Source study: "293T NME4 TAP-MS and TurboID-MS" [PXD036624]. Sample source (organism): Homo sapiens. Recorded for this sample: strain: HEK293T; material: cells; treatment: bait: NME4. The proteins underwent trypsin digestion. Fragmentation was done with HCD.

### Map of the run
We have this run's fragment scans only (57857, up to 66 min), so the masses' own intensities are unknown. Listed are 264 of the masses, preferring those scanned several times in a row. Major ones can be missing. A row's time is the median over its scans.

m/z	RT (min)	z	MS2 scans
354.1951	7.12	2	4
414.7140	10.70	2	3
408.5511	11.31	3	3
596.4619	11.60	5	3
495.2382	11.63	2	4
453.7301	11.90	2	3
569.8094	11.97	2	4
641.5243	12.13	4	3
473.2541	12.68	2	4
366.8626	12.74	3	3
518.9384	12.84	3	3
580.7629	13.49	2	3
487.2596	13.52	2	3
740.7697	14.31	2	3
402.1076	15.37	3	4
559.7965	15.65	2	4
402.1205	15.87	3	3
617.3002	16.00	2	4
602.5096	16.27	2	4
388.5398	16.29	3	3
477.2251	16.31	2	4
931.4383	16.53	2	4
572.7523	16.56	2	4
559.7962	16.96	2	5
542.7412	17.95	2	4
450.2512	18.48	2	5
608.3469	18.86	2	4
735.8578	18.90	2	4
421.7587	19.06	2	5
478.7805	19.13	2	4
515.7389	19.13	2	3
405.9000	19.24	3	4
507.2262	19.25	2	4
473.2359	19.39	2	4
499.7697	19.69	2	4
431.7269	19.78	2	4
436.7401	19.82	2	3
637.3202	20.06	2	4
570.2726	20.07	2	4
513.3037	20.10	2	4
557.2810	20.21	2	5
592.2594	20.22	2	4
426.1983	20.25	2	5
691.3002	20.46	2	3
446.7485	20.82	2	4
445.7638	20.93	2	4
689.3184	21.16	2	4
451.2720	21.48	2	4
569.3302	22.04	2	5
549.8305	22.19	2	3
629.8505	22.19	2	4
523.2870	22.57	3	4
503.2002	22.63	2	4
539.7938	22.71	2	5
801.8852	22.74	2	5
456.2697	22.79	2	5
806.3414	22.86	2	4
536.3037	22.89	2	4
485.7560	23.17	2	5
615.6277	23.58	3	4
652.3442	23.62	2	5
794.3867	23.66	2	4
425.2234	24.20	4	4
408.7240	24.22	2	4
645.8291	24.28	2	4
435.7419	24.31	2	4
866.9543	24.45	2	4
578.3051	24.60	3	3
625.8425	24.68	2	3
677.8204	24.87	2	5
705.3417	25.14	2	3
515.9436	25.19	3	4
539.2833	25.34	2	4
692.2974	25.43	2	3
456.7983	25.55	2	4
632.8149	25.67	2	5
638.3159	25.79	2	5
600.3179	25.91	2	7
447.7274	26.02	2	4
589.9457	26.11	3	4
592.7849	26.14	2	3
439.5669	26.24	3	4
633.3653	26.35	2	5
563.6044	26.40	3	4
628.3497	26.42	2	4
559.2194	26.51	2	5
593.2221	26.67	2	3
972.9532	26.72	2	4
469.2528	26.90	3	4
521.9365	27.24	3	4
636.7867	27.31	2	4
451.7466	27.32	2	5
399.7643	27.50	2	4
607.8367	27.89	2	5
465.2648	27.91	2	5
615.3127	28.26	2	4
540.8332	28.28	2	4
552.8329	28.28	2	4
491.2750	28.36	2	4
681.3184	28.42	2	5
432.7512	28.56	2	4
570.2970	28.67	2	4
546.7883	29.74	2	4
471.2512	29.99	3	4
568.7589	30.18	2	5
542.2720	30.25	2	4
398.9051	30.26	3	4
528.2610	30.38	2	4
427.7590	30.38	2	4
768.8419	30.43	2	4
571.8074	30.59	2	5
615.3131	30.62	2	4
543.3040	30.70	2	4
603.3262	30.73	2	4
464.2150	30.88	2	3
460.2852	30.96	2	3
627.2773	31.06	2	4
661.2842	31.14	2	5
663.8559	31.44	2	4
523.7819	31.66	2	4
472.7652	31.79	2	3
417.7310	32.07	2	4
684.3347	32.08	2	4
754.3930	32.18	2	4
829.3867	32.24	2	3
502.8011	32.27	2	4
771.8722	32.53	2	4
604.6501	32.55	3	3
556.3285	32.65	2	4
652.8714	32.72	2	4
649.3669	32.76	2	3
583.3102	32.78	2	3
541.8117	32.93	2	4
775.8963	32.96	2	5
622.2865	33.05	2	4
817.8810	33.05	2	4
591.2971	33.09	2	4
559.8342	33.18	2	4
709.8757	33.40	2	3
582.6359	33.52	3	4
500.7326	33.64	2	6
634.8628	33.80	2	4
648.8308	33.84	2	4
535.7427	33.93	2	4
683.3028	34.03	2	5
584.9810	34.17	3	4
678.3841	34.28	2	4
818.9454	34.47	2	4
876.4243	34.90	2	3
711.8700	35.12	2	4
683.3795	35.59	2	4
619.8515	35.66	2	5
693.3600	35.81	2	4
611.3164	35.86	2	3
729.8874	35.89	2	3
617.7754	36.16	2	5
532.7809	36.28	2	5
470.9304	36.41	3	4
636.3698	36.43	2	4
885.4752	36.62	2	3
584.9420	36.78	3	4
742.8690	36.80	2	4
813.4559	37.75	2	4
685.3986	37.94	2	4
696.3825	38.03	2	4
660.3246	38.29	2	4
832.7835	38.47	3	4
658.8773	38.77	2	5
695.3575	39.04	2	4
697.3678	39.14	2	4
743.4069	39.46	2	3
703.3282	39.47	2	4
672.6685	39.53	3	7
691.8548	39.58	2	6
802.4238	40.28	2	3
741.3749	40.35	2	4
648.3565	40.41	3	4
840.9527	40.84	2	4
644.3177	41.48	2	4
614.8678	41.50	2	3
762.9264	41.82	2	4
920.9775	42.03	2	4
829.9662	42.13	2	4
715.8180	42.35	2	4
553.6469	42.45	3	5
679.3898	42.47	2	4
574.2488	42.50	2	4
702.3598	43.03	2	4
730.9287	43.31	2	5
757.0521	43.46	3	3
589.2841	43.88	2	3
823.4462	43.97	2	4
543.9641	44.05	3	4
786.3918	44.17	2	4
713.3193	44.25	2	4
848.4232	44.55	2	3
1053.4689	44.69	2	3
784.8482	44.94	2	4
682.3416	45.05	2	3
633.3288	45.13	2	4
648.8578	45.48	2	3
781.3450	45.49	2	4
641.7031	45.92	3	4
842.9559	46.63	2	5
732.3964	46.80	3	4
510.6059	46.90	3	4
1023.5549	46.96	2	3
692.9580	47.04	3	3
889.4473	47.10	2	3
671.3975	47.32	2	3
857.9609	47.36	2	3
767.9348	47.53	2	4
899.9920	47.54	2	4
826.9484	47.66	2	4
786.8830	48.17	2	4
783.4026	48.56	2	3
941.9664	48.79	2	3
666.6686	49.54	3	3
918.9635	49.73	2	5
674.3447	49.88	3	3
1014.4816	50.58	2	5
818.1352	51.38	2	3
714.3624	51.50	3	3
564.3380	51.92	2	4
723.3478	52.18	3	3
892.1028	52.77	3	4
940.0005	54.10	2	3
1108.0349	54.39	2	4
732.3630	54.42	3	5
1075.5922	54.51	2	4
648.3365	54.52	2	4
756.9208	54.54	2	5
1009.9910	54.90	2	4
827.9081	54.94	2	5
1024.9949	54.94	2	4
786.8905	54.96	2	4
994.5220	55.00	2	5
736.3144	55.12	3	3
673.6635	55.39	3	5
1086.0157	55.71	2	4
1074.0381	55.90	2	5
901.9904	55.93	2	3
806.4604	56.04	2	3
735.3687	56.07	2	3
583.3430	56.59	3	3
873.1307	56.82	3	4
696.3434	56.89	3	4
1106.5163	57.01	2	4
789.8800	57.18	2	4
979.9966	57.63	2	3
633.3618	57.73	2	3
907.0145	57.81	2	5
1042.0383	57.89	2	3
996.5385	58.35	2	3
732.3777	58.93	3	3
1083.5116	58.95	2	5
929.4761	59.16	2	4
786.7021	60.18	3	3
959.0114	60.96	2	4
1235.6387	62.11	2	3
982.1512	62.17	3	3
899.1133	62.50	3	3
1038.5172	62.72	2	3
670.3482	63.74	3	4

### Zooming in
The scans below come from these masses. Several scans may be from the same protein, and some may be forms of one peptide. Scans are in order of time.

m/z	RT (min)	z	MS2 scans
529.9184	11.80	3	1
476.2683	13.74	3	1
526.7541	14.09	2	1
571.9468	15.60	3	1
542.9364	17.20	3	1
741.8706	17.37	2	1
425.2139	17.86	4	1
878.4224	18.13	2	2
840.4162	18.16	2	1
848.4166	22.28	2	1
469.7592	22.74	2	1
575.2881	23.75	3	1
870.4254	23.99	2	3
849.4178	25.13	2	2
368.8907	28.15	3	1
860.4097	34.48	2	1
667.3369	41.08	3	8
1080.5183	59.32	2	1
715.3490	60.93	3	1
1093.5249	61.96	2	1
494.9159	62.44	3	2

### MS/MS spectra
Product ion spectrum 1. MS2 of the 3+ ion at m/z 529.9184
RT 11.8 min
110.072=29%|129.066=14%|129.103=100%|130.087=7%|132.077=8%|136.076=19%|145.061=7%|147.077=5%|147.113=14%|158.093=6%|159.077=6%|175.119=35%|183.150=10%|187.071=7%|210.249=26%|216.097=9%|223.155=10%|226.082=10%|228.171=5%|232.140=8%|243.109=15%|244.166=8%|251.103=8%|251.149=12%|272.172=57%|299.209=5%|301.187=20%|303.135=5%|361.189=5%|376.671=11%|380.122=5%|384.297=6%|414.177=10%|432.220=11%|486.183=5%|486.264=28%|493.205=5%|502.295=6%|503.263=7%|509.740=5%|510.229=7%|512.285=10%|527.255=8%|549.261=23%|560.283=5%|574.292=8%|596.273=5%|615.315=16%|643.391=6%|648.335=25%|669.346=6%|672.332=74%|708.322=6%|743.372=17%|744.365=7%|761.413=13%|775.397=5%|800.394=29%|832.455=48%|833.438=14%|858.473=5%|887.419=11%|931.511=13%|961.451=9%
Candidate: NQGGGLSSSGAGEGQGPK (prob. 0.99)
Protein: Bifunctional glutamate/proline--tRNA ligase (EPRS1, P07814)
Fragment matches:
129.103  y1-H2O
672.332  y7
800.394  y9
486.264  y5
301.187  y3
743.372  y8
615.315  y6
243.109  b2
147.113  y1
887.419  y10
414.177  b5
226.082  b2-NH3
216.097  int(SGA)
527.255  b6
244.166  y2
510.229  b6-NH3
130.087  y1-NH3
596.273  b7-H2O

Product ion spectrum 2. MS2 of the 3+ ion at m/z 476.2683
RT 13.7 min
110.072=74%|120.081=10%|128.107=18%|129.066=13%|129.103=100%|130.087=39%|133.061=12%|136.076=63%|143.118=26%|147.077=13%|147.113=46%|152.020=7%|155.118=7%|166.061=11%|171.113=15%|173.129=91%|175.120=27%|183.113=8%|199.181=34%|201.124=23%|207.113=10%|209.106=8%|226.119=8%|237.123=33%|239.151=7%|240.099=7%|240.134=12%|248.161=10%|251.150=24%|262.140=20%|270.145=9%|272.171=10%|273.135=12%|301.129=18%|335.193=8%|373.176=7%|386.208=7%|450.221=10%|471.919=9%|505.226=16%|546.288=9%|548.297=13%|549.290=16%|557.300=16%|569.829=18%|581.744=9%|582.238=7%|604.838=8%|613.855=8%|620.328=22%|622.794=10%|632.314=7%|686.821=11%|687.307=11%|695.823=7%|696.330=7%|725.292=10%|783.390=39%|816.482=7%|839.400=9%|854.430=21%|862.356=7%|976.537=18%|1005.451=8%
Candidate: TVLHTETEIQKK (prob. 0.90)
Protein: Guanine nucleotide exchange protein SMCR8 (SMCR8, Q8TEV9)
Fragment matches:
129.103  y1-H2O
173.129  a2
110.072  immonium H
147.113  y1
130.087  y1-NH3
201.124  b2
976.537  y8
557.300  y9²⁺
548.297  y9-H2O²⁺
604.838  y10-H2O²⁺
183.113  b2-H2O

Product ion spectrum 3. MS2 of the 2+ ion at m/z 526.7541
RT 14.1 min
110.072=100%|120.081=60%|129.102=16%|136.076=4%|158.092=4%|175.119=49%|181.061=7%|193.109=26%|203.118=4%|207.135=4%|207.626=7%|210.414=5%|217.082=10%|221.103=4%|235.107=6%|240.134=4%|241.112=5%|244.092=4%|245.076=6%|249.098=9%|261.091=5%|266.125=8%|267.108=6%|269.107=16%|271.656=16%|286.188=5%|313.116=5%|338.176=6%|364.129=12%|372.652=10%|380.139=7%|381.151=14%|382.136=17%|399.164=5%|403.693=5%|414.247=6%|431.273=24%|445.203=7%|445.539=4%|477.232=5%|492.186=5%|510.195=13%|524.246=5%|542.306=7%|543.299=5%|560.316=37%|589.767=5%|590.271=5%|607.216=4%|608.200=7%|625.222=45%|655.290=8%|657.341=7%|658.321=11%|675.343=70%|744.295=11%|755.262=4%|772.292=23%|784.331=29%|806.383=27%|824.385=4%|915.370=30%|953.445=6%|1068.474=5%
Candidate: MSYQDPRR (prob. 0.30)
Protein: Serine/threonine-protein kinase LATS1 (LATS1, O95835), if the peptide is right
Fragment matches:
175.119  y1
625.222  b5
382.136  b3
510.195  b4
364.129  b3-H2O
608.200  b5-NH3
543.299  y4
492.186  b4-H2O
136.076  immonium Y
607.216  b5-H2O
158.092  y1-NH3

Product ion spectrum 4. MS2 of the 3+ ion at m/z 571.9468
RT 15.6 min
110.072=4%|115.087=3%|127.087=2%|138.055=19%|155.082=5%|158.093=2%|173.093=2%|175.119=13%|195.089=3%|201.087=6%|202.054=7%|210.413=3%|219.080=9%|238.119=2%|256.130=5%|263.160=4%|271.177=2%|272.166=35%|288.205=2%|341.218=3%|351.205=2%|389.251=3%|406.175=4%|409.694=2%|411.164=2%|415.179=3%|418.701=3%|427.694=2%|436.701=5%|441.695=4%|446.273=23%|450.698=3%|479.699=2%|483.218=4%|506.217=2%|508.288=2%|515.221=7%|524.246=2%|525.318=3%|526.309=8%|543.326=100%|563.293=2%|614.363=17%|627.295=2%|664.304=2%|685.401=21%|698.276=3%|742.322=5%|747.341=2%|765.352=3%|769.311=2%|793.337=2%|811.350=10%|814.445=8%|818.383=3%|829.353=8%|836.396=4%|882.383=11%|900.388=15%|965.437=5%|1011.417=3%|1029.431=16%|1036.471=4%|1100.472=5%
Candidate: AM(ox)IGHTDSAEAAPGTIR (prob. 0.99)
Protein: Nucleoside diphosphate kinase, mitochondrial (NME4, O00746)
Fragment matches:
543.326  y5
272.166  y5²⁺
446.273  y4
685.401  y7
614.363  y6
1029.431  b10
900.388  b9
175.119  y1
882.383  b9-H2O
811.350  b8-H2O
219.080  b2
814.445  y8
829.353  b8
515.221  b10²⁺
201.087  int(AE)
256.130  int(PGT)
965.437  b10-CH4SO
155.082  b2-CH4SO
742.322  b7
1100.472  b11
441.695  b9-H2O²⁺
110.072  immonium H
406.175  b8-H2O²⁺
836.396  b9-CH4SO
1036.471  b11-CH4SO
263.160  y5-H2O²⁺
415.179  b8²⁺
389.251  y3
450.698  b9²⁺
525.318  y5-H2O
195.089  int(GH)
1011.417  b10-H2O
765.352  b8-CH4SO
411.164  int(GHTD)
506.217  b10-H2O²⁺
288.205  y2
238.119  int(PGT-H2O)
627.295  b6
173.093  int(AE-CO)
271.177  y2-NH3
563.293  b6-CH4SO
158.093  y1-NH3

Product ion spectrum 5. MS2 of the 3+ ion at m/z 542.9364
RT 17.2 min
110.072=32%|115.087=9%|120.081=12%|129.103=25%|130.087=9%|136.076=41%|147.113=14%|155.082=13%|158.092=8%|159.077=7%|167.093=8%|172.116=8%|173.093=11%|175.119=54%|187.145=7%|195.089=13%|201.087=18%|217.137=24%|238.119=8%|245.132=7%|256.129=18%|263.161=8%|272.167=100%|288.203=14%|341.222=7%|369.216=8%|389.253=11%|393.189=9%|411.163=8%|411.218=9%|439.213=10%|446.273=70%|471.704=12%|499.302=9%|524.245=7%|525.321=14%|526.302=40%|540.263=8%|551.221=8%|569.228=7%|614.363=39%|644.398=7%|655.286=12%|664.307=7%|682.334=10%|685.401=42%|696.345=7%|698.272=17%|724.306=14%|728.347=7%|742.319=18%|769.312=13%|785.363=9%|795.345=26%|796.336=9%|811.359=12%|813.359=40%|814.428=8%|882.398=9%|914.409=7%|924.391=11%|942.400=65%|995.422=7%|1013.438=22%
Compared with scan 4, this peptide measures about 87.03 Da lighter. Shared peaks include scan 4's y1, y2, y3, y4, y5²⁺, y6 and y7. Moved by the same mass: that scan's b6 to 540.263 (b5 here), b7 to 655.286 (b6 here), b8 to 742.319 (b7 here), b9 to 813.359 (b8 here), b10 to 942.400 (b9 here).
Candidate: MIGHTDSAEAAPGTIR (prob. 0.99)
Protein: Nucleoside diphosphate kinase, mitochondrial (NME4, O00746)
Fragment matches:
272.167  y5²⁺
446.273  y4
942.400  b9
175.119  y1
685.401  y7
813.359  b8
526.302  y5-NH3
614.363  y6
110.072  immonium H
795.345  b8-H2O
217.137  a2
1013.438  b10
256.129  int(PGT)
201.087  int(AE)
742.319  b7
288.203  y2
724.306  b7-H2O
155.082  int(PG)
195.089  int(GH)
471.704  b9²⁺
655.286  b6
924.391  b9-H2O
389.253  y3
173.093  int(AE-CO)
439.213  b4
411.218  a4
785.363  a8
158.092  y1-NH3
238.119  int(PGT-H2O)
540.263  b5
369.216  int(PGTI)
411.163  int(GHTD)
263.161  y5-H2O²⁺
167.093  int(GH-CO)
245.132  b2
914.409  a9
995.422  b10-H2O
159.077  int(SA)

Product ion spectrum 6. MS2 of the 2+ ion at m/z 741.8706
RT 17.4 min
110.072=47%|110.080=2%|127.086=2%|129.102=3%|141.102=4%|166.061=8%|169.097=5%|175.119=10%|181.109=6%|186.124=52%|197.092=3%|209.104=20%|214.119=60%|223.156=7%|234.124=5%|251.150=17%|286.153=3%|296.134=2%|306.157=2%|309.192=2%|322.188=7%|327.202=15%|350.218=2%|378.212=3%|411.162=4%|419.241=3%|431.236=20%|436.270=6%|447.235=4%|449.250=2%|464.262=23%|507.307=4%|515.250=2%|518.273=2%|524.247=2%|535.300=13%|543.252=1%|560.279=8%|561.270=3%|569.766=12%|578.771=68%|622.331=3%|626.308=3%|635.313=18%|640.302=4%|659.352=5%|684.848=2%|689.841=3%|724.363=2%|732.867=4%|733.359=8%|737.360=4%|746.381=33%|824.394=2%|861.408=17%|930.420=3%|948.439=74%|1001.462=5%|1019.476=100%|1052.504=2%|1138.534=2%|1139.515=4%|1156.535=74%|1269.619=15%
Candidate: NVIHASDSVEGAQR (prob. 0.99)
Protein: Nucleoside diphosphate kinase, mitochondrial (NME4, O00746)
Fragment matches:
1019.476  y10
948.439  y9
1156.535  y11
578.771  y11²⁺
214.119  b2
186.124  a2
110.072  immonium H
746.381  y7
464.262  b4
431.236  y4
209.104  int(HA)
635.313  y12²⁺
251.150  int(IH)
861.408  y8
1269.619  y12
327.202  b3
535.300  b5
569.766  y11-H2O²⁺
175.119  y1
560.279  y5
733.359  precursor-NH3²⁺
322.188  int(IHA)
223.156  int(IH-CO)
436.270  a4
181.109  int(HA-CO)
659.352  y6
1001.462  y10-H2O
732.867  precursor-H2O²⁺
737.360  b7
507.307  a5
1139.515  y11-NH3
447.235  b4-NH3
411.162  int(HASD)
197.092  b2-NH3
626.308  y12-H2O²⁺
286.153  y2-NH3
622.331  b6
1138.534  y11-H2O
684.848  y13²⁺
1052.504  b10
296.134  int(HAS)
518.273  b5-NH3
309.192  b3-H2O
350.218  int(VIH)
824.394  b8
543.252  y5-NH3

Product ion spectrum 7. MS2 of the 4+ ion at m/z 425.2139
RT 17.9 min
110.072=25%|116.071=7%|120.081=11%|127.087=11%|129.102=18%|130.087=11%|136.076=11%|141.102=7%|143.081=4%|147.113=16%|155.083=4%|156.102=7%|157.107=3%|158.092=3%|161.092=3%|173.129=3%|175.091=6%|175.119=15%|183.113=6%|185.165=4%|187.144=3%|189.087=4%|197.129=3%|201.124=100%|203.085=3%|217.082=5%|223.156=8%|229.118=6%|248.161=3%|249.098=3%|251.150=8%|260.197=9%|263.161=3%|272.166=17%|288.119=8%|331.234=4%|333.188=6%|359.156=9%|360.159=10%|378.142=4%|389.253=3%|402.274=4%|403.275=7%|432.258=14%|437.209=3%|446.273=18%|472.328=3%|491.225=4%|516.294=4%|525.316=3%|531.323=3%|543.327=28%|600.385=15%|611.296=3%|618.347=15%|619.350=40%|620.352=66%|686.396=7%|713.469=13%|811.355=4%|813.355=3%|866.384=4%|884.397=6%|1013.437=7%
Against scan 4, this peptide measures about 15.99 Da lighter. Recurring here: scan 4's y1, y3, y4, y5 and y5²⁺. Moved by the same mass: scan 4's b2 to 203.085, b6 to 611.296, b8 to 813.355, b9 to 884.397, b10 to 1013.437.
Candidate: AMIGHTDSAEAAPGTIR (prob. 0.99)
Protein: Nucleoside diphosphate kinase, mitochondrial (NME4, O00746)
Fragment matches:
543.327  y5
110.072  immonium H
446.273  y4
272.166  y5²⁺
175.119  y1
359.156  int(SAEA)
288.119  int(SAE)
1013.437  b10
175.091  a2
884.397  b9
866.384  b9-H2O
611.296  b6
813.355  b8
203.085  b2
158.092  y1-NH3
157.107  y1-H2O
525.316  y5-H2O
389.253  y3
263.161  y5-H2O²⁺

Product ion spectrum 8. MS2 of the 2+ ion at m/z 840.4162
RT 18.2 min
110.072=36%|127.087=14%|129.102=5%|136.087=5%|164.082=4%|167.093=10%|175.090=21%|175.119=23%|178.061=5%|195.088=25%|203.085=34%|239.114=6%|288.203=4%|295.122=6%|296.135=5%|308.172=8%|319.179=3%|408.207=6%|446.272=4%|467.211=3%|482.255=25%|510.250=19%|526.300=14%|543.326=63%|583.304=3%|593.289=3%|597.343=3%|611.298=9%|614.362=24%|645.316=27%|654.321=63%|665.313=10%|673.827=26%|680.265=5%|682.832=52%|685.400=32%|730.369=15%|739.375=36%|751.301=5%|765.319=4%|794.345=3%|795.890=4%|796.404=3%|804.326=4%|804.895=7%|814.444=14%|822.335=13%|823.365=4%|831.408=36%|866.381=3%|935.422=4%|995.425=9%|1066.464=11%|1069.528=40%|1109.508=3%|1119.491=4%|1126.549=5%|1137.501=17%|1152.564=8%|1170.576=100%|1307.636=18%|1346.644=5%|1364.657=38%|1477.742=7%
Compared with scan 7, this peptide measures about 18.01 Da lighter. The peaks in common include that scan's b2, b6, y1, y4 and y5. Moved by the same mass: scan 7's b9 to 866.381, b10 to 995.425.
Candidate: AMIGHTD(-h2o)SAEAAPGTIR (prob. 0.60) / AMIGHTDS(-h2o)AEAAPGTIR (prob. 0.30)
Protein: Nucleoside diphosphate kinase, mitochondrial (NME4, O00746)
Fragment matches (top candidate):
1170.576  y12
543.326  y5
654.321  y13²⁺
682.832  y14²⁺
1069.528  y11
1364.657  y14
110.072  immonium H
739.375  y15²⁺
831.408  precursor-H2O²⁺
203.085  b2
685.400  y7
645.316  y13-H2O²⁺
673.827  y14-H2O²⁺
195.088  int(GH)
482.255  a5
614.362  y6
175.119  y1
175.090  a2
510.250  b5
1307.636  y13
1137.501  b12
730.369  y15-H2O²⁺
814.444  y8
526.300  y5-NH3
1066.464  b11
167.093  int(GH-CO)
995.425  b10
611.298  b6
308.172  int(IGH)
1152.564  y12-H2O
804.895  y16²⁺
1477.742  y15
239.114  int(HT)
296.135  int(GHT)
1346.644  y14-H2O
288.203  y2
446.272  y4
1119.491  b12-H2O
795.890  y16-H2O²⁺
866.381  b9
1109.508  a12
593.289  b6-H2O
583.304  a6

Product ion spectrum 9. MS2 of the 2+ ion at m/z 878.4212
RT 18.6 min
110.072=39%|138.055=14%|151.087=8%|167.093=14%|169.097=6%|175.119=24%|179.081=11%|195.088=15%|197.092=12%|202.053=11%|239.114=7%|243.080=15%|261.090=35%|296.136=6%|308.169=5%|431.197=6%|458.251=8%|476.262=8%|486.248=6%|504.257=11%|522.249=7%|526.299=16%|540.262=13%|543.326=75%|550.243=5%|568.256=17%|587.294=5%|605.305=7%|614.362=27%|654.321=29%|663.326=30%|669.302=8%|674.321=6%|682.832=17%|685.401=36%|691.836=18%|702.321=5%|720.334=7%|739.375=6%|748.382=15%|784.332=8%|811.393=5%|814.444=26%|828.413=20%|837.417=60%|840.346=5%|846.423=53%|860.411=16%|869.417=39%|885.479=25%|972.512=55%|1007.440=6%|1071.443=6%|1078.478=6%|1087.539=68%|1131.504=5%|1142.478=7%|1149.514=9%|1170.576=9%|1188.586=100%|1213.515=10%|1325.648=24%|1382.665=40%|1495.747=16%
Relative to scan 4, this peptide measures about 42.01 Da heavier. The peaks in common include that scan's y1, y5, y6, y7 and y8. Moved by the same mass: scan 4's b2 to 261.090, b6 to 669.302, b7 to 784.332, b10 to 1071.443, b11 to 1142.478.
Candidate: (ac)-AM(ox)IGHTDSAEAAPGTIR (prob. 0.85)
Protein: Nucleoside diphosphate kinase, mitochondrial (NME4, O00746)
Fragment matches:
1188.586  y12
543.326  y5
1087.539  y11
972.512  y10
846.423  precursor-CH4SO²⁺
1382.665  y14
869.417  precursor-H2O²⁺
110.072  immonium H
685.401  y7
261.090  b2
663.326  y13²⁺
654.321  y13-H2O²⁺
614.362  y6
814.444  y8
885.479  y9
175.119  y1
1325.648  y13
691.836  y14²⁺
682.832  y14-H2O²⁺
568.256  b5
1495.747  y15
526.299  y5-NH3
195.088  int(GH)
243.080  b2-H2O
748.382  y15²⁺
167.093  int(GH-CO)
540.262  a5
197.092  b2-CH4SO
504.257  b5-CH4SO
1213.515  b12
1149.514  b12-CH4SO
1170.576  y12-H2O
669.302  b6
784.332  b7
1142.478  b11
605.305  b6-CH4SO
720.334  b7-CH4SO
239.114  int(HT)
431.197  b4
1078.478  b11-CH4SO
1071.443  b10
169.097  int(AP)
296.136  int(GHT)
1007.440  b10-CH4SO
739.375  y15-H2O²⁺
550.243  b5-H2O

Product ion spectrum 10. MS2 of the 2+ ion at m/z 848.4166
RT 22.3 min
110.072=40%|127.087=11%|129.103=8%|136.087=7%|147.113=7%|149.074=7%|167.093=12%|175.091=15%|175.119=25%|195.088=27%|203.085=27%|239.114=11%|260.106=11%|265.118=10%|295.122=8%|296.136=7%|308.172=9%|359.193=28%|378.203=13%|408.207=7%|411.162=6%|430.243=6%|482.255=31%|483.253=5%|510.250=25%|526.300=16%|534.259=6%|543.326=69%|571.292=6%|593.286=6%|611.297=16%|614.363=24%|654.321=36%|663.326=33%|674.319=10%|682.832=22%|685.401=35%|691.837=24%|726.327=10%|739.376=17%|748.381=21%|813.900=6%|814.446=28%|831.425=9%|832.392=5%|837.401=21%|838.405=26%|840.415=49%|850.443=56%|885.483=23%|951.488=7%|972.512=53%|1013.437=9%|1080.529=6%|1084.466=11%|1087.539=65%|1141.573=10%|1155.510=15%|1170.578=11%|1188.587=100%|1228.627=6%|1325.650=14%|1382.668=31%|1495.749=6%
Candidate: no peptide assigned

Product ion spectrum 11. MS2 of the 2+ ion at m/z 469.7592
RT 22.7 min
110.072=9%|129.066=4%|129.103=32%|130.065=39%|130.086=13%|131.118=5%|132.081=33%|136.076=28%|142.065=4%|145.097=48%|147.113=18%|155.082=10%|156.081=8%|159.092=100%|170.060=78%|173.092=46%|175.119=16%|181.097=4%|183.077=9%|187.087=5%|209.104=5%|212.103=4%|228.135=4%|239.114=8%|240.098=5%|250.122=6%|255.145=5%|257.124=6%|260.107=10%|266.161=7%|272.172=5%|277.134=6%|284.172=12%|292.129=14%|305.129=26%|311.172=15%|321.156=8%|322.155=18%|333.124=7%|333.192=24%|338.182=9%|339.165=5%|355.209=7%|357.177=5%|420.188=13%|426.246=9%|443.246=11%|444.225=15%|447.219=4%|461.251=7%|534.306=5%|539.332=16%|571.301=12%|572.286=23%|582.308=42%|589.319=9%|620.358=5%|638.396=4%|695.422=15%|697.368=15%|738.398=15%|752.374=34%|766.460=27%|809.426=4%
Candidate: KEVFYPR (prob. 0.55) / LQYYVPR (prob. 0.10)
Protein: Unconventional myosin-XVB (MYO15B, Q96JP2), if the peptide is right
Fragment matches (top candidate):
582.308  y4
136.076  immonium Y
175.119  y1
461.251  precursor-NH3²⁺
255.145  y2-NH3
272.172  y2

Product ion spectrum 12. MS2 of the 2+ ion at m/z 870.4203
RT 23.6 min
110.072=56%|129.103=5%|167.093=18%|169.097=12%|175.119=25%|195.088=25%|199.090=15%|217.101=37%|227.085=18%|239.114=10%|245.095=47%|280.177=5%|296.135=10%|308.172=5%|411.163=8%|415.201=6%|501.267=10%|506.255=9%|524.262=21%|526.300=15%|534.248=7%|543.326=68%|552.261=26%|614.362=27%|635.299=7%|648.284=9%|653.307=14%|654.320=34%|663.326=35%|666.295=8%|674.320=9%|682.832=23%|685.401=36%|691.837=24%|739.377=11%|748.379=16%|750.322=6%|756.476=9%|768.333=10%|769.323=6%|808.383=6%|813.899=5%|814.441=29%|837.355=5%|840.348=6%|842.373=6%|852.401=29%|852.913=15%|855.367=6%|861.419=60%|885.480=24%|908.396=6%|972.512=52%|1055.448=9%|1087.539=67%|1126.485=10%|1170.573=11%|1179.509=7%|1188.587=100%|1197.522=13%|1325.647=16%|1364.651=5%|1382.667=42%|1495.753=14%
Against scan 9, the neutral mass is about 16.00 Da lighter. The peaks in common include that scan's y11, y12, y13, y13²⁺, y14, y14²⁺, y15 and y15²⁺. Moved by the same mass: scan 9's b2 to 245.095, b4 to 415.201, b5 to 552.261, b6 to 653.307, b7 to 768.333.
Candidate: (ac)-AMIGHTDSAEAAPGTIR (prob. 0.85)
Protein: Nucleoside diphosphate kinase, mitochondrial (NME4, O00746)
Fragment matches:
1188.587  y12
543.326  y5
1087.539  y11
861.419  precursor-H2O²⁺
110.072  immonium H
972.512  y10
245.095  b2
1382.667  y14
217.101  a2
685.401  y7
663.326  y13²⁺
654.320  y13-H2O²⁺
814.441  y8
614.362  y6
552.261  b5
195.088  int(GH)
175.119  y1
691.837  y14²⁺
885.480  y9
682.832  y14-H2O²⁺
524.262  a5
167.093  int(GH-CO)
227.085  b2-H2O
1325.647  y13
748.379  y15²⁺
526.300  y5-NH3
653.307  b6
1495.753  y15
1197.522  b12
169.097  int(AP)
739.377  y15-H2O²⁺
1170.573  y12-H2O
296.135  int(GHT)
1126.485  b11
768.333  b7
239.114  int(HT)
1055.448  b10
411.163  int(GHTD)
1179.509  b12-H2O
534.248  b5-H2O
635.299  b6-H2O
750.322  b7-H2O
908.396  b9-H2O
855.367  b8
415.201  b4
837.355  b8-H2O
308.172  int(IGH)
813.899  y16²⁺
1364.651  y14-H2O

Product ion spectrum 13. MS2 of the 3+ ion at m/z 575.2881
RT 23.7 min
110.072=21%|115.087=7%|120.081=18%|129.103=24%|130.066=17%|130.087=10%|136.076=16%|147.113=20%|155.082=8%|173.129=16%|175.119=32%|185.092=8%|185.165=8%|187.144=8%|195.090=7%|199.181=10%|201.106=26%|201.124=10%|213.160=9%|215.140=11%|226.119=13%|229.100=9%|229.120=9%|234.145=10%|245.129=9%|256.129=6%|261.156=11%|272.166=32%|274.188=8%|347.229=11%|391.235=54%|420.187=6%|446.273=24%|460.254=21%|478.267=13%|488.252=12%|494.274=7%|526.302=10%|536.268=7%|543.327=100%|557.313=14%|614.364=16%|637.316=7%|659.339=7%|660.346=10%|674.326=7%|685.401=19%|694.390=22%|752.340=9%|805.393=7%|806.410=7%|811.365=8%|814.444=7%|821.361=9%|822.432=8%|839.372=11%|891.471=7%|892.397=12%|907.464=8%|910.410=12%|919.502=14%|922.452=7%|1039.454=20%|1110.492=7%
Compared with scan 7, this peptide measures about 26.02 Da heavier. Recurring here: that scan's y1, y4, y5 and y5²⁺. Shifted by that mass: that scan's b2 to 229.100, b6 to 637.316, b8 to 839.372, b9 to 910.410, b10 to 1039.454.
Candidate: (+26)-AMIGHTDSAEAAPGTIR (prob. 0.80)
Protein: Nucleoside diphosphate kinase, mitochondrial (NME4, O00746), if the peptide is right
Fragment matches:
543.327  y5
272.166  y5²⁺
175.119  y1
201.106  a2
446.273  y4
110.072  immonium H
1039.454  b10
685.401  y7
614.364  y6
226.119  int(APG)
892.397  b9-H2O
910.410  b9
215.140  int(TI)
839.372  b8
526.302  y5-NH3
229.100  b2
821.361  b8-H2O
752.340  b7
155.082  int(PG)
187.144  int(TI-CO)
195.090  int(GH)
805.393  y16-NH3²⁺
536.268  b5
814.444  y8
637.316  b6
1110.492  b11
420.187  b8²⁺
256.129  int(PGT)

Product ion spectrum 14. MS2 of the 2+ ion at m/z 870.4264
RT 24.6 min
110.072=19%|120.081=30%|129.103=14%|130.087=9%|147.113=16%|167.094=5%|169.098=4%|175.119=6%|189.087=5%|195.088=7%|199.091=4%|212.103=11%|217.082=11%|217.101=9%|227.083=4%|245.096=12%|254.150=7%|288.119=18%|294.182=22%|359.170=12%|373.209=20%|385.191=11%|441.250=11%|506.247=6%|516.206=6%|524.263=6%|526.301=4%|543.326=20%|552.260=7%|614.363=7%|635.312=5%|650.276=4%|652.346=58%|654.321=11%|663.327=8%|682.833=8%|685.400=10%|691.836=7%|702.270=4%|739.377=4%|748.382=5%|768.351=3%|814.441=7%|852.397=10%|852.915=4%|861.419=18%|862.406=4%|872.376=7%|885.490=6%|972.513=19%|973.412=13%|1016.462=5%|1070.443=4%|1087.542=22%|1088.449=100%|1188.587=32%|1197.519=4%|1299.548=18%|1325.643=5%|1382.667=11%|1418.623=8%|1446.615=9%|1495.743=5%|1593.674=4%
Compared with scan 4, the neutral mass is about 26.02 Da heavier. Shared peaks include scan 4's y1, y5, y6, y7 and y8. Shifted by that mass: scan 4's b2 to 245.096.
Candidate: (+26)-AM(ox)IGHTDSAEAAPGTIR (prob. 0.80)
Protein: Nucleoside diphosphate kinase, mitochondrial (NME4, O00746), if the peptide is right
Fragment matches:
1188.587  y12
1087.542  y11
294.182  b3-CH4SO
543.326  y5
110.072  immonium H
972.513  y10
861.419  precursor-H2O²⁺
288.119  int(SAE)
245.096  b2
654.321  y13-H2O²⁺
1382.667  y14
685.400  y7
217.101  a2
663.327  y13²⁺
682.833  y14-H2O²⁺
552.260  b5
691.836  y14²⁺
614.363  y6
814.441  y8
175.119  y1
524.263  a5
748.382  y15²⁺
1495.743  y15
1325.643  y13
526.301  y5-NH3
862.406  b9-CH4SO
227.083  b2-H2O
1197.519  b12
739.377  y15-H2O²⁺

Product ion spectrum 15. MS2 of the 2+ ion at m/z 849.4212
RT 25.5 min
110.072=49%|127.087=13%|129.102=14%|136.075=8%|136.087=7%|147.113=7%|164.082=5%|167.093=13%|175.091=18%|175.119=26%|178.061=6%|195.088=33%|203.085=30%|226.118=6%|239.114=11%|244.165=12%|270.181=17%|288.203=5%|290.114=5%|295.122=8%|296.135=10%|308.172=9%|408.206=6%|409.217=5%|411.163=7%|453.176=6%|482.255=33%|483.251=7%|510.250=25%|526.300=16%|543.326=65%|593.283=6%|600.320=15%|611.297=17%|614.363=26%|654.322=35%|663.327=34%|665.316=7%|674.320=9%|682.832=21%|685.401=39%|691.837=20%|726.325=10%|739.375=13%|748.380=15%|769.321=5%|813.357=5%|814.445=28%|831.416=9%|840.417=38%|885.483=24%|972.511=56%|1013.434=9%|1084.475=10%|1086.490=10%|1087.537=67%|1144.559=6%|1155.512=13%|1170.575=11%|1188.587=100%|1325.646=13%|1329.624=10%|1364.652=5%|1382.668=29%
Same neutral mass as scan 7, in a different charge state, but 8 min later. Shared peaks include that scan's b2, b6, b8, b10, y1 and y5.
Candidate: AMIGHTDSAEAAPGTIR (prob. 0.99)
Protein: Nucleoside diphosphate kinase, mitochondrial (NME4, O00746)
Fragment matches:
1188.587  y12
1087.537  y11
543.326  y5
972.511  y10
110.072  immonium H
685.401  y7
840.417  precursor-H2O²⁺
654.322  y13-H2O²⁺
663.327  y13²⁺
482.255  a5
195.088  int(GH)
203.085  b2
1382.668  y14
814.445  y8
175.119  y1
614.363  y6
510.250  b5
885.483  y9
682.832  y14-H2O²⁺
691.837  y14²⁺
175.091  a2
611.297  b6
526.300  y5-NH3
748.380  y15²⁺
1155.512  b12
1325.646  y13
167.093  int(GH-CO)
739.375  y15-H2O²⁺
1170.575  y12-H2O
239.114  int(HT)
726.325  b7
296.135  int(GHT)
1084.475  b11
308.172  int(IGH)
1013.434  b10
411.163  int(GHTD)
226.118  int(APG)
593.283  b6-H2O
409.217  int(IGHT)
288.203  y2
813.357  b8
1364.652  y14-H2O

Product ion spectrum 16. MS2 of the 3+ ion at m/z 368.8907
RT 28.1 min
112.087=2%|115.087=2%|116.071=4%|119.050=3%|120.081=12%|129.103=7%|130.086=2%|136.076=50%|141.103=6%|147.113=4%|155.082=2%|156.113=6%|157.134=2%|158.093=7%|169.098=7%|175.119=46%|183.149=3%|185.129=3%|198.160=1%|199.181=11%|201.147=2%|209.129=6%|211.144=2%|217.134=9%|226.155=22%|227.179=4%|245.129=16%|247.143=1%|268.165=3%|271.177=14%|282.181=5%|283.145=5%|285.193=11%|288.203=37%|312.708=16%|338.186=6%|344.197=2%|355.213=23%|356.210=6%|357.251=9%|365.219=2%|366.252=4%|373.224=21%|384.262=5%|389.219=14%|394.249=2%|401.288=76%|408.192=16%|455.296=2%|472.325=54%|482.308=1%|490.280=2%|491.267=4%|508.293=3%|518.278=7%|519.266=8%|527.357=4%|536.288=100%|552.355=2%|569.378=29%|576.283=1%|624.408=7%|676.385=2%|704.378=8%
Candidate: KPFYPALIR (prob. 0.99)
Protein: Nucleoside diphosphate kinase, mitochondrial (NME4, O00746)
Fragment matches:
536.288  b4
401.288  y3
472.325  y4
136.076  immonium Y
175.119  y1
288.203  y2
569.378  y5
355.213  b3-H2O
226.155  b2
373.224  b3
408.192  int(PFY)
245.129  int(PF)
271.177  y2-NH3
120.081  immonium F
285.193  y5²⁺
217.134  int(PF-CO)
704.378  b6
519.266  b4-NH3
518.278  b4-H2O
158.093  y1-NH3
169.098  int(PA)
141.103  int(PA-CO)
209.129  b2-NH3
282.181  int(PAL)
384.262  y3-NH3
185.129  int(AL)
508.293  a4
676.385  a6
112.087  immonium R-NH3
552.355  y5-NH3
455.296  y4-NH3
157.134  int(AL-CO)
201.147  y3²⁺
576.283  int(PFYPA)
198.160  a2
Likely interfering peptide: LPGIPIK, 2+, precursor 369.25. Ions: y1 147.113, b2 211.144, b3 268.165, y3 357.251, y5 527.357, y6 624.408

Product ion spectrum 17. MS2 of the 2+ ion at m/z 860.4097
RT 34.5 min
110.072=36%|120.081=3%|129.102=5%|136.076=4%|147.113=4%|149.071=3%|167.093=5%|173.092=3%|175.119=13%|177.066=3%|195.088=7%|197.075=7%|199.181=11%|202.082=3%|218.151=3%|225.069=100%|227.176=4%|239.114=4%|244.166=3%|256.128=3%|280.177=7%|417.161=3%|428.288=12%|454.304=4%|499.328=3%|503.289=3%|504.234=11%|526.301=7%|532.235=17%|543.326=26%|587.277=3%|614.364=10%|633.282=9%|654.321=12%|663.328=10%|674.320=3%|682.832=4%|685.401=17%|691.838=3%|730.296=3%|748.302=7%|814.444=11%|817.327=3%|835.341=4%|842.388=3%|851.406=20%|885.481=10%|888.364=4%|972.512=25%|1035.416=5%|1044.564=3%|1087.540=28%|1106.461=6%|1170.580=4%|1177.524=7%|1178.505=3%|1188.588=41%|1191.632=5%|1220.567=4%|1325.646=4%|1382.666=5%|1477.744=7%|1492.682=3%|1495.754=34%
Candidate: no reliable match

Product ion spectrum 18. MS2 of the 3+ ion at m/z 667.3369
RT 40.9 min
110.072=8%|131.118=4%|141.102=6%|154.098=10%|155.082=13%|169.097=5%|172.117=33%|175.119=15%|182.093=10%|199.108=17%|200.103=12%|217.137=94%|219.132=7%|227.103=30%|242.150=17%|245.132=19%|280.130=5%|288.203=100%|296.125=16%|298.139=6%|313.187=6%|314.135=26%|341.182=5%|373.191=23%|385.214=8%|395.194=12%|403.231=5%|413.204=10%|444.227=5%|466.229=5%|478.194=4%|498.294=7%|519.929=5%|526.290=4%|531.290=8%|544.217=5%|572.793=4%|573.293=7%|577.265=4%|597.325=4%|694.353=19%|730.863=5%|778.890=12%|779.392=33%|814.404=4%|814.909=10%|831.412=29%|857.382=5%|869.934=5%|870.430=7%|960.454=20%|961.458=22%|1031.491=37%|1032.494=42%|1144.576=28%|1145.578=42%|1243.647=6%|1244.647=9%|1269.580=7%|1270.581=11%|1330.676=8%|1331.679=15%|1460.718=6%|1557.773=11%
Candidate: MLQAPESVLAEHYQDLR (prob. 0.99)
Protein: Nucleoside diphosphate kinase, mitochondrial (NME4, O00746)
Fragment matches:
288.203  y2
217.137  a2
1032.494  y8 iso1
1031.491  y8
227.103  int(PE)
831.412  y6
1144.576  y9
314.135  int(PES)
373.191  b3
961.458  y7 iso1
960.454  y7
245.132  b2
694.353  y5
199.108  int(PE-CO)
242.150  int(LQ)
296.125  int(PES-H2O)
175.119  y1
778.890  y13²⁺
200.103  int(QA)
413.204  int(PESV)
531.290  y4
1330.676  y11
110.072  immonium H
298.139  int(APE)
141.102  int(AP-CO)
1243.647  y10
313.187  int(LQA)
280.130  int(APE-H2O)
403.231  y3
544.217  int(HYQD)
169.097  int(AP)
444.227  b4
572.793  y9²⁺
814.404  y14²⁺
526.290  int(PESVL)
597.325  int(PESVLA)

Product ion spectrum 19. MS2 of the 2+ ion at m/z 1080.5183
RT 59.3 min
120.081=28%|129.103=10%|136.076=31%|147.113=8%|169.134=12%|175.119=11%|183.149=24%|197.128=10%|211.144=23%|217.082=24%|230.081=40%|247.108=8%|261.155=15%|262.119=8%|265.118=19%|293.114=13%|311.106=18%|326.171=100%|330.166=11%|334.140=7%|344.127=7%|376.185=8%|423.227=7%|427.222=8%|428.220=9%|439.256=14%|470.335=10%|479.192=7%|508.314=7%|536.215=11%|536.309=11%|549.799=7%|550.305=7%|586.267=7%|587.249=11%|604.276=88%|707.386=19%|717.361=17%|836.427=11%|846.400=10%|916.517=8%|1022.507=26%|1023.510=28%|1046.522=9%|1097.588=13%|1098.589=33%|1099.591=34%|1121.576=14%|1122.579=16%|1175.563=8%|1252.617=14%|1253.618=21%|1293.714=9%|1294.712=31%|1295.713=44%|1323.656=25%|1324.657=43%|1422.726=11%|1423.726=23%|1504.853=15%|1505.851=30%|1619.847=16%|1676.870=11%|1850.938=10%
Candidate: YM(ox)SSGPVVAMVWEGYNVVR (prob. 0.99)
Protein: Nucleoside diphosphate kinase, mitochondrial (NME4, O00746)
Fragment matches:
136.076  immonium Y
1023.510  y8 iso1
1022.507  y8
1323.656  y11
1253.618  y10 iso1
707.386  y6
311.106  b2
1122.579  y9 iso1
1121.576  y9
1252.617  y10
175.119  y1
836.427  y7
1422.726  y12
247.108  b2-CH4SO
334.140  b3-CH4SO
Likely interfering peptide: SELPLDPLPVPTEEGNPLLK, 2+, precursor 1079.59. Ions: y1 147.113, b2 217.082, b3 330.166, b4 427.222, y4 470.335, y10 1097.588, y12 1293.714

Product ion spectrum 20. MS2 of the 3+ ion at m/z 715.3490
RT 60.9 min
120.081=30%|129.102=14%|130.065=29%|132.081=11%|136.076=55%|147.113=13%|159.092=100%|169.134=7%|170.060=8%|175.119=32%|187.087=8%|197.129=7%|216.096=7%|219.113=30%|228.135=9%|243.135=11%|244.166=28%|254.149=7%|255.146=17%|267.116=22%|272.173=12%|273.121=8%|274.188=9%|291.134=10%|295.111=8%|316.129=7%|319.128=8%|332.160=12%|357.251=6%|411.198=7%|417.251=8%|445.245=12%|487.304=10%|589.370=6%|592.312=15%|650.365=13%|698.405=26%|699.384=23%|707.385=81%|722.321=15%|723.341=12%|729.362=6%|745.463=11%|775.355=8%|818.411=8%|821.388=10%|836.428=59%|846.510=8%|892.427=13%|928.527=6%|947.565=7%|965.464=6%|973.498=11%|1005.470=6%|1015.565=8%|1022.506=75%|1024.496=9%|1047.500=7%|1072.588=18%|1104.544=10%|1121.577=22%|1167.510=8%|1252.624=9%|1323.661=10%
Compared with scan 19, this peptide measures about 16.00 Da lighter. Shared peaks include that scan's y1, y6, y7, y8, y9, y10 and y11. Moved by the same mass: scan 19's b2 to 295.111.
Candidate: YMSSGPVVAMVWEGYNVVR (prob. 0.99)
Protein: Nucleoside diphosphate kinase, mitochondrial (NME4, O00746)
Fragment matches:
159.092  immonium W
707.385  y6
1022.506  y8
836.428  y7
136.076  immonium Y
175.119  y1
267.116  a2
1121.577  y9
722.321  b7
892.427  b9
650.365  y5
487.304  y4
1104.544  y9-NH3
1323.661  y11
821.388  b8
1252.624  y10
274.188  y2
818.411  y7-H2O
295.111  b2
169.134  int(PV-CO)
197.129  int(PV)
254.149  int(GPV)
316.129  int(WE)

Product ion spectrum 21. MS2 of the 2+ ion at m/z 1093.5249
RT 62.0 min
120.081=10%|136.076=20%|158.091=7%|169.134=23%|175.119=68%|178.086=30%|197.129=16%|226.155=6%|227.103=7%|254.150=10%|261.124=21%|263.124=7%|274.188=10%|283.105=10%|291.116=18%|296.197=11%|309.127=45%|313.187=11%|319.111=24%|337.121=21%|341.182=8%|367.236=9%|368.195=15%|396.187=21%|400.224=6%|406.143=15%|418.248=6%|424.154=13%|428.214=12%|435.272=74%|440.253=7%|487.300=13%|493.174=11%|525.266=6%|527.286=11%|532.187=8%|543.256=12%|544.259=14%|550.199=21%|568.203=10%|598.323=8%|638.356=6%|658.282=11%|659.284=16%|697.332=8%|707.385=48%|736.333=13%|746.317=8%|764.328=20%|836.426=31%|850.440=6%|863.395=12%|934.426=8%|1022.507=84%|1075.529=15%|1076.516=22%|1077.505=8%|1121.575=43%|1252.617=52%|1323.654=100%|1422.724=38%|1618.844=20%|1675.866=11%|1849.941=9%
Compared with scan 20, the neutral mass is about 42.01 Da heavier. Recurring here: that scan's y2, y4, y6, y7, y8, y9, y10 and y11. Moved by the same mass: scan 20's b2 to 337.121, b7 to 764.328, b8 to 863.395.
Candidate: (ac)-YMSSGPVVAMVWEGYNVVR (prob. 0.75)
Protein: Nucleoside diphosphate kinase, mitochondrial (NME4, O00746), if the peptide is right
Fragment matches:
1323.654  y11
1022.507  y8
175.119  y1
1252.617  y10
707.385  y6
309.127  a2
1121.575  y9
1422.724  y12
836.426  y7
178.086  a1
319.111  b2-H2O
169.134  int(PV-CO)
337.121  b2
550.199  b5-H2O
1618.844  y14
136.076  immonium Y
764.328  b7
197.129  int(PV)
406.143  b3-H2O
424.154  b3
487.300  y4
736.333  a7
863.395  b8
493.174  b4-H2O
313.187  int(NVV)
1675.866  y15
296.197  int(PVV)
254.150  int(GPV)
568.203  b5
274.188  y2
1849.941  y17
367.236  int(PVVA)
341.182  int(SGPV)
746.317  b7-H2O
158.091  y1-NH3

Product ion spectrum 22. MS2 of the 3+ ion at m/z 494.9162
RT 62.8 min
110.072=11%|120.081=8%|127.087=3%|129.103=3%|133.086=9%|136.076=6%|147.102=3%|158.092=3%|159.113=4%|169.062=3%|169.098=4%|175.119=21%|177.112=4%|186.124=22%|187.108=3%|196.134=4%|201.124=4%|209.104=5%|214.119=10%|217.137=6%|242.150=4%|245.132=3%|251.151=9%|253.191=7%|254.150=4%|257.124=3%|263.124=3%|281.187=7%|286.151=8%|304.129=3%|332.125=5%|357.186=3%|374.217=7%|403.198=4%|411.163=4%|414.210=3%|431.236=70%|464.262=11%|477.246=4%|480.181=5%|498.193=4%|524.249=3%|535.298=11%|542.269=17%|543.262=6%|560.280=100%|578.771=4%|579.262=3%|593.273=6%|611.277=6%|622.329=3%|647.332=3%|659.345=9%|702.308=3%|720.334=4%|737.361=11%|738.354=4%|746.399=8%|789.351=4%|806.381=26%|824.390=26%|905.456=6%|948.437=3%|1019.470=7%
Same neutral mass as scan 6, in a different charge state, but 45 min later. Recurring here: that scan's b8, y1, y4, y5, y6, y9, y10 and y11²⁺.
Candidate: NVIHASDSVEGAQR (prob. 0.99)
Protein: Nucleoside diphosphate kinase, mitochondrial (NME4, O00746)
Fragment matches:
560.280  y5
431.236  y4
824.390  b8
806.381  b8-H2O
186.124  a2
175.119  y1
542.269  y5-H2O
737.361  b7
110.072  immonium H
535.298  b5
464.262  b4
214.119  b2
659.345  y6
251.151  int(IH)
286.151  y2-NH3
374.217  y3
1019.470  y10
905.456  b9-H2O
209.104  int(HA)
169.098  int(SV-H2O)
720.334  b7-NH3
159.113  int(SV-CO)
578.771  y11²⁺
411.163  int(HASD)
257.124  int(GAQ)
414.210  y4-NH3
158.092  y1-NH3
948.437  y9
622.329  b6
187.108  int(SV)
357.186  y3-NH3

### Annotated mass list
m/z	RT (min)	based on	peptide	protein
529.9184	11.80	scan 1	NQGGGLSSSGAGEGQGPK	EPRS1
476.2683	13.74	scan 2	TVLHTETEIQKK	SMCR8
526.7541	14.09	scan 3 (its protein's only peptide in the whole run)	MSYQDPRR (only a guess)	LATS1, if the peptide is right (rests on one peptide)
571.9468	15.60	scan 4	AM(ox)IGHTDSAEAAPGTIR	NME4
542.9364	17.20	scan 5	MIGHTDSAEAAPGTIR	NME4
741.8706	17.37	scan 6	NVIHASDSVEGAQR	NME4
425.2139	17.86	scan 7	AMIGHTDSAEAAPGTIR	NME4
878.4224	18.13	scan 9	(ac)-AM(ox)IGHTDSAEAAPGTIR	NME4
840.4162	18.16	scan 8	AMIGHTD(-h2o)SAEAAPGTIR (site uncertain)	NME4
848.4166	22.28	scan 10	unknown	-
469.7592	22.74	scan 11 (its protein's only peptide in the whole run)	KEVFYPR (uncertain)	MYO15B, if the peptide is right (rests on one peptide)
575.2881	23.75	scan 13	(+26)-AMIGHTDSAEAAPGTIR (uncertain)	NME4, if the peptide is right
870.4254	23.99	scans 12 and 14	(ac)-AMIGHTDSAEAAPGTIR	NME4
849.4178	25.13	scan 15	AMIGHTDSAEAAPGTIR	NME4
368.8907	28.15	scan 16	KPFYPALIR	NME4
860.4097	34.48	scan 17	unknown	-
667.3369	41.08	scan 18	MLQAPESVLAEHYQDLR	NME4
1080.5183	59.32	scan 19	YM(ox)SSGPVVAMVWEGYNVVR	NME4
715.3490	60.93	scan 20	YMSSGPVVAMVWEGYNVVR	NME4
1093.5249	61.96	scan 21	(ac)-YMSSGPVVAMVWEGYNVVR (uncertain)	NME4, if the peptide is right
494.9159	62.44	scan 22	NVIHASDSVEGAQR	NME4

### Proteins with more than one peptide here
- Scans 4, 5, 6, 7, 8, 9, 12, 15, 16, 18, 19, 20 and 22: 6 peptides of Nucleoside diphosphate kinase, mitochondrial (NME4, O00746). These scans cover residues 73-89, 91-118, 122-138 and 148-161 of its 187 residues. Scans 13, 14 and 21 may belong here too.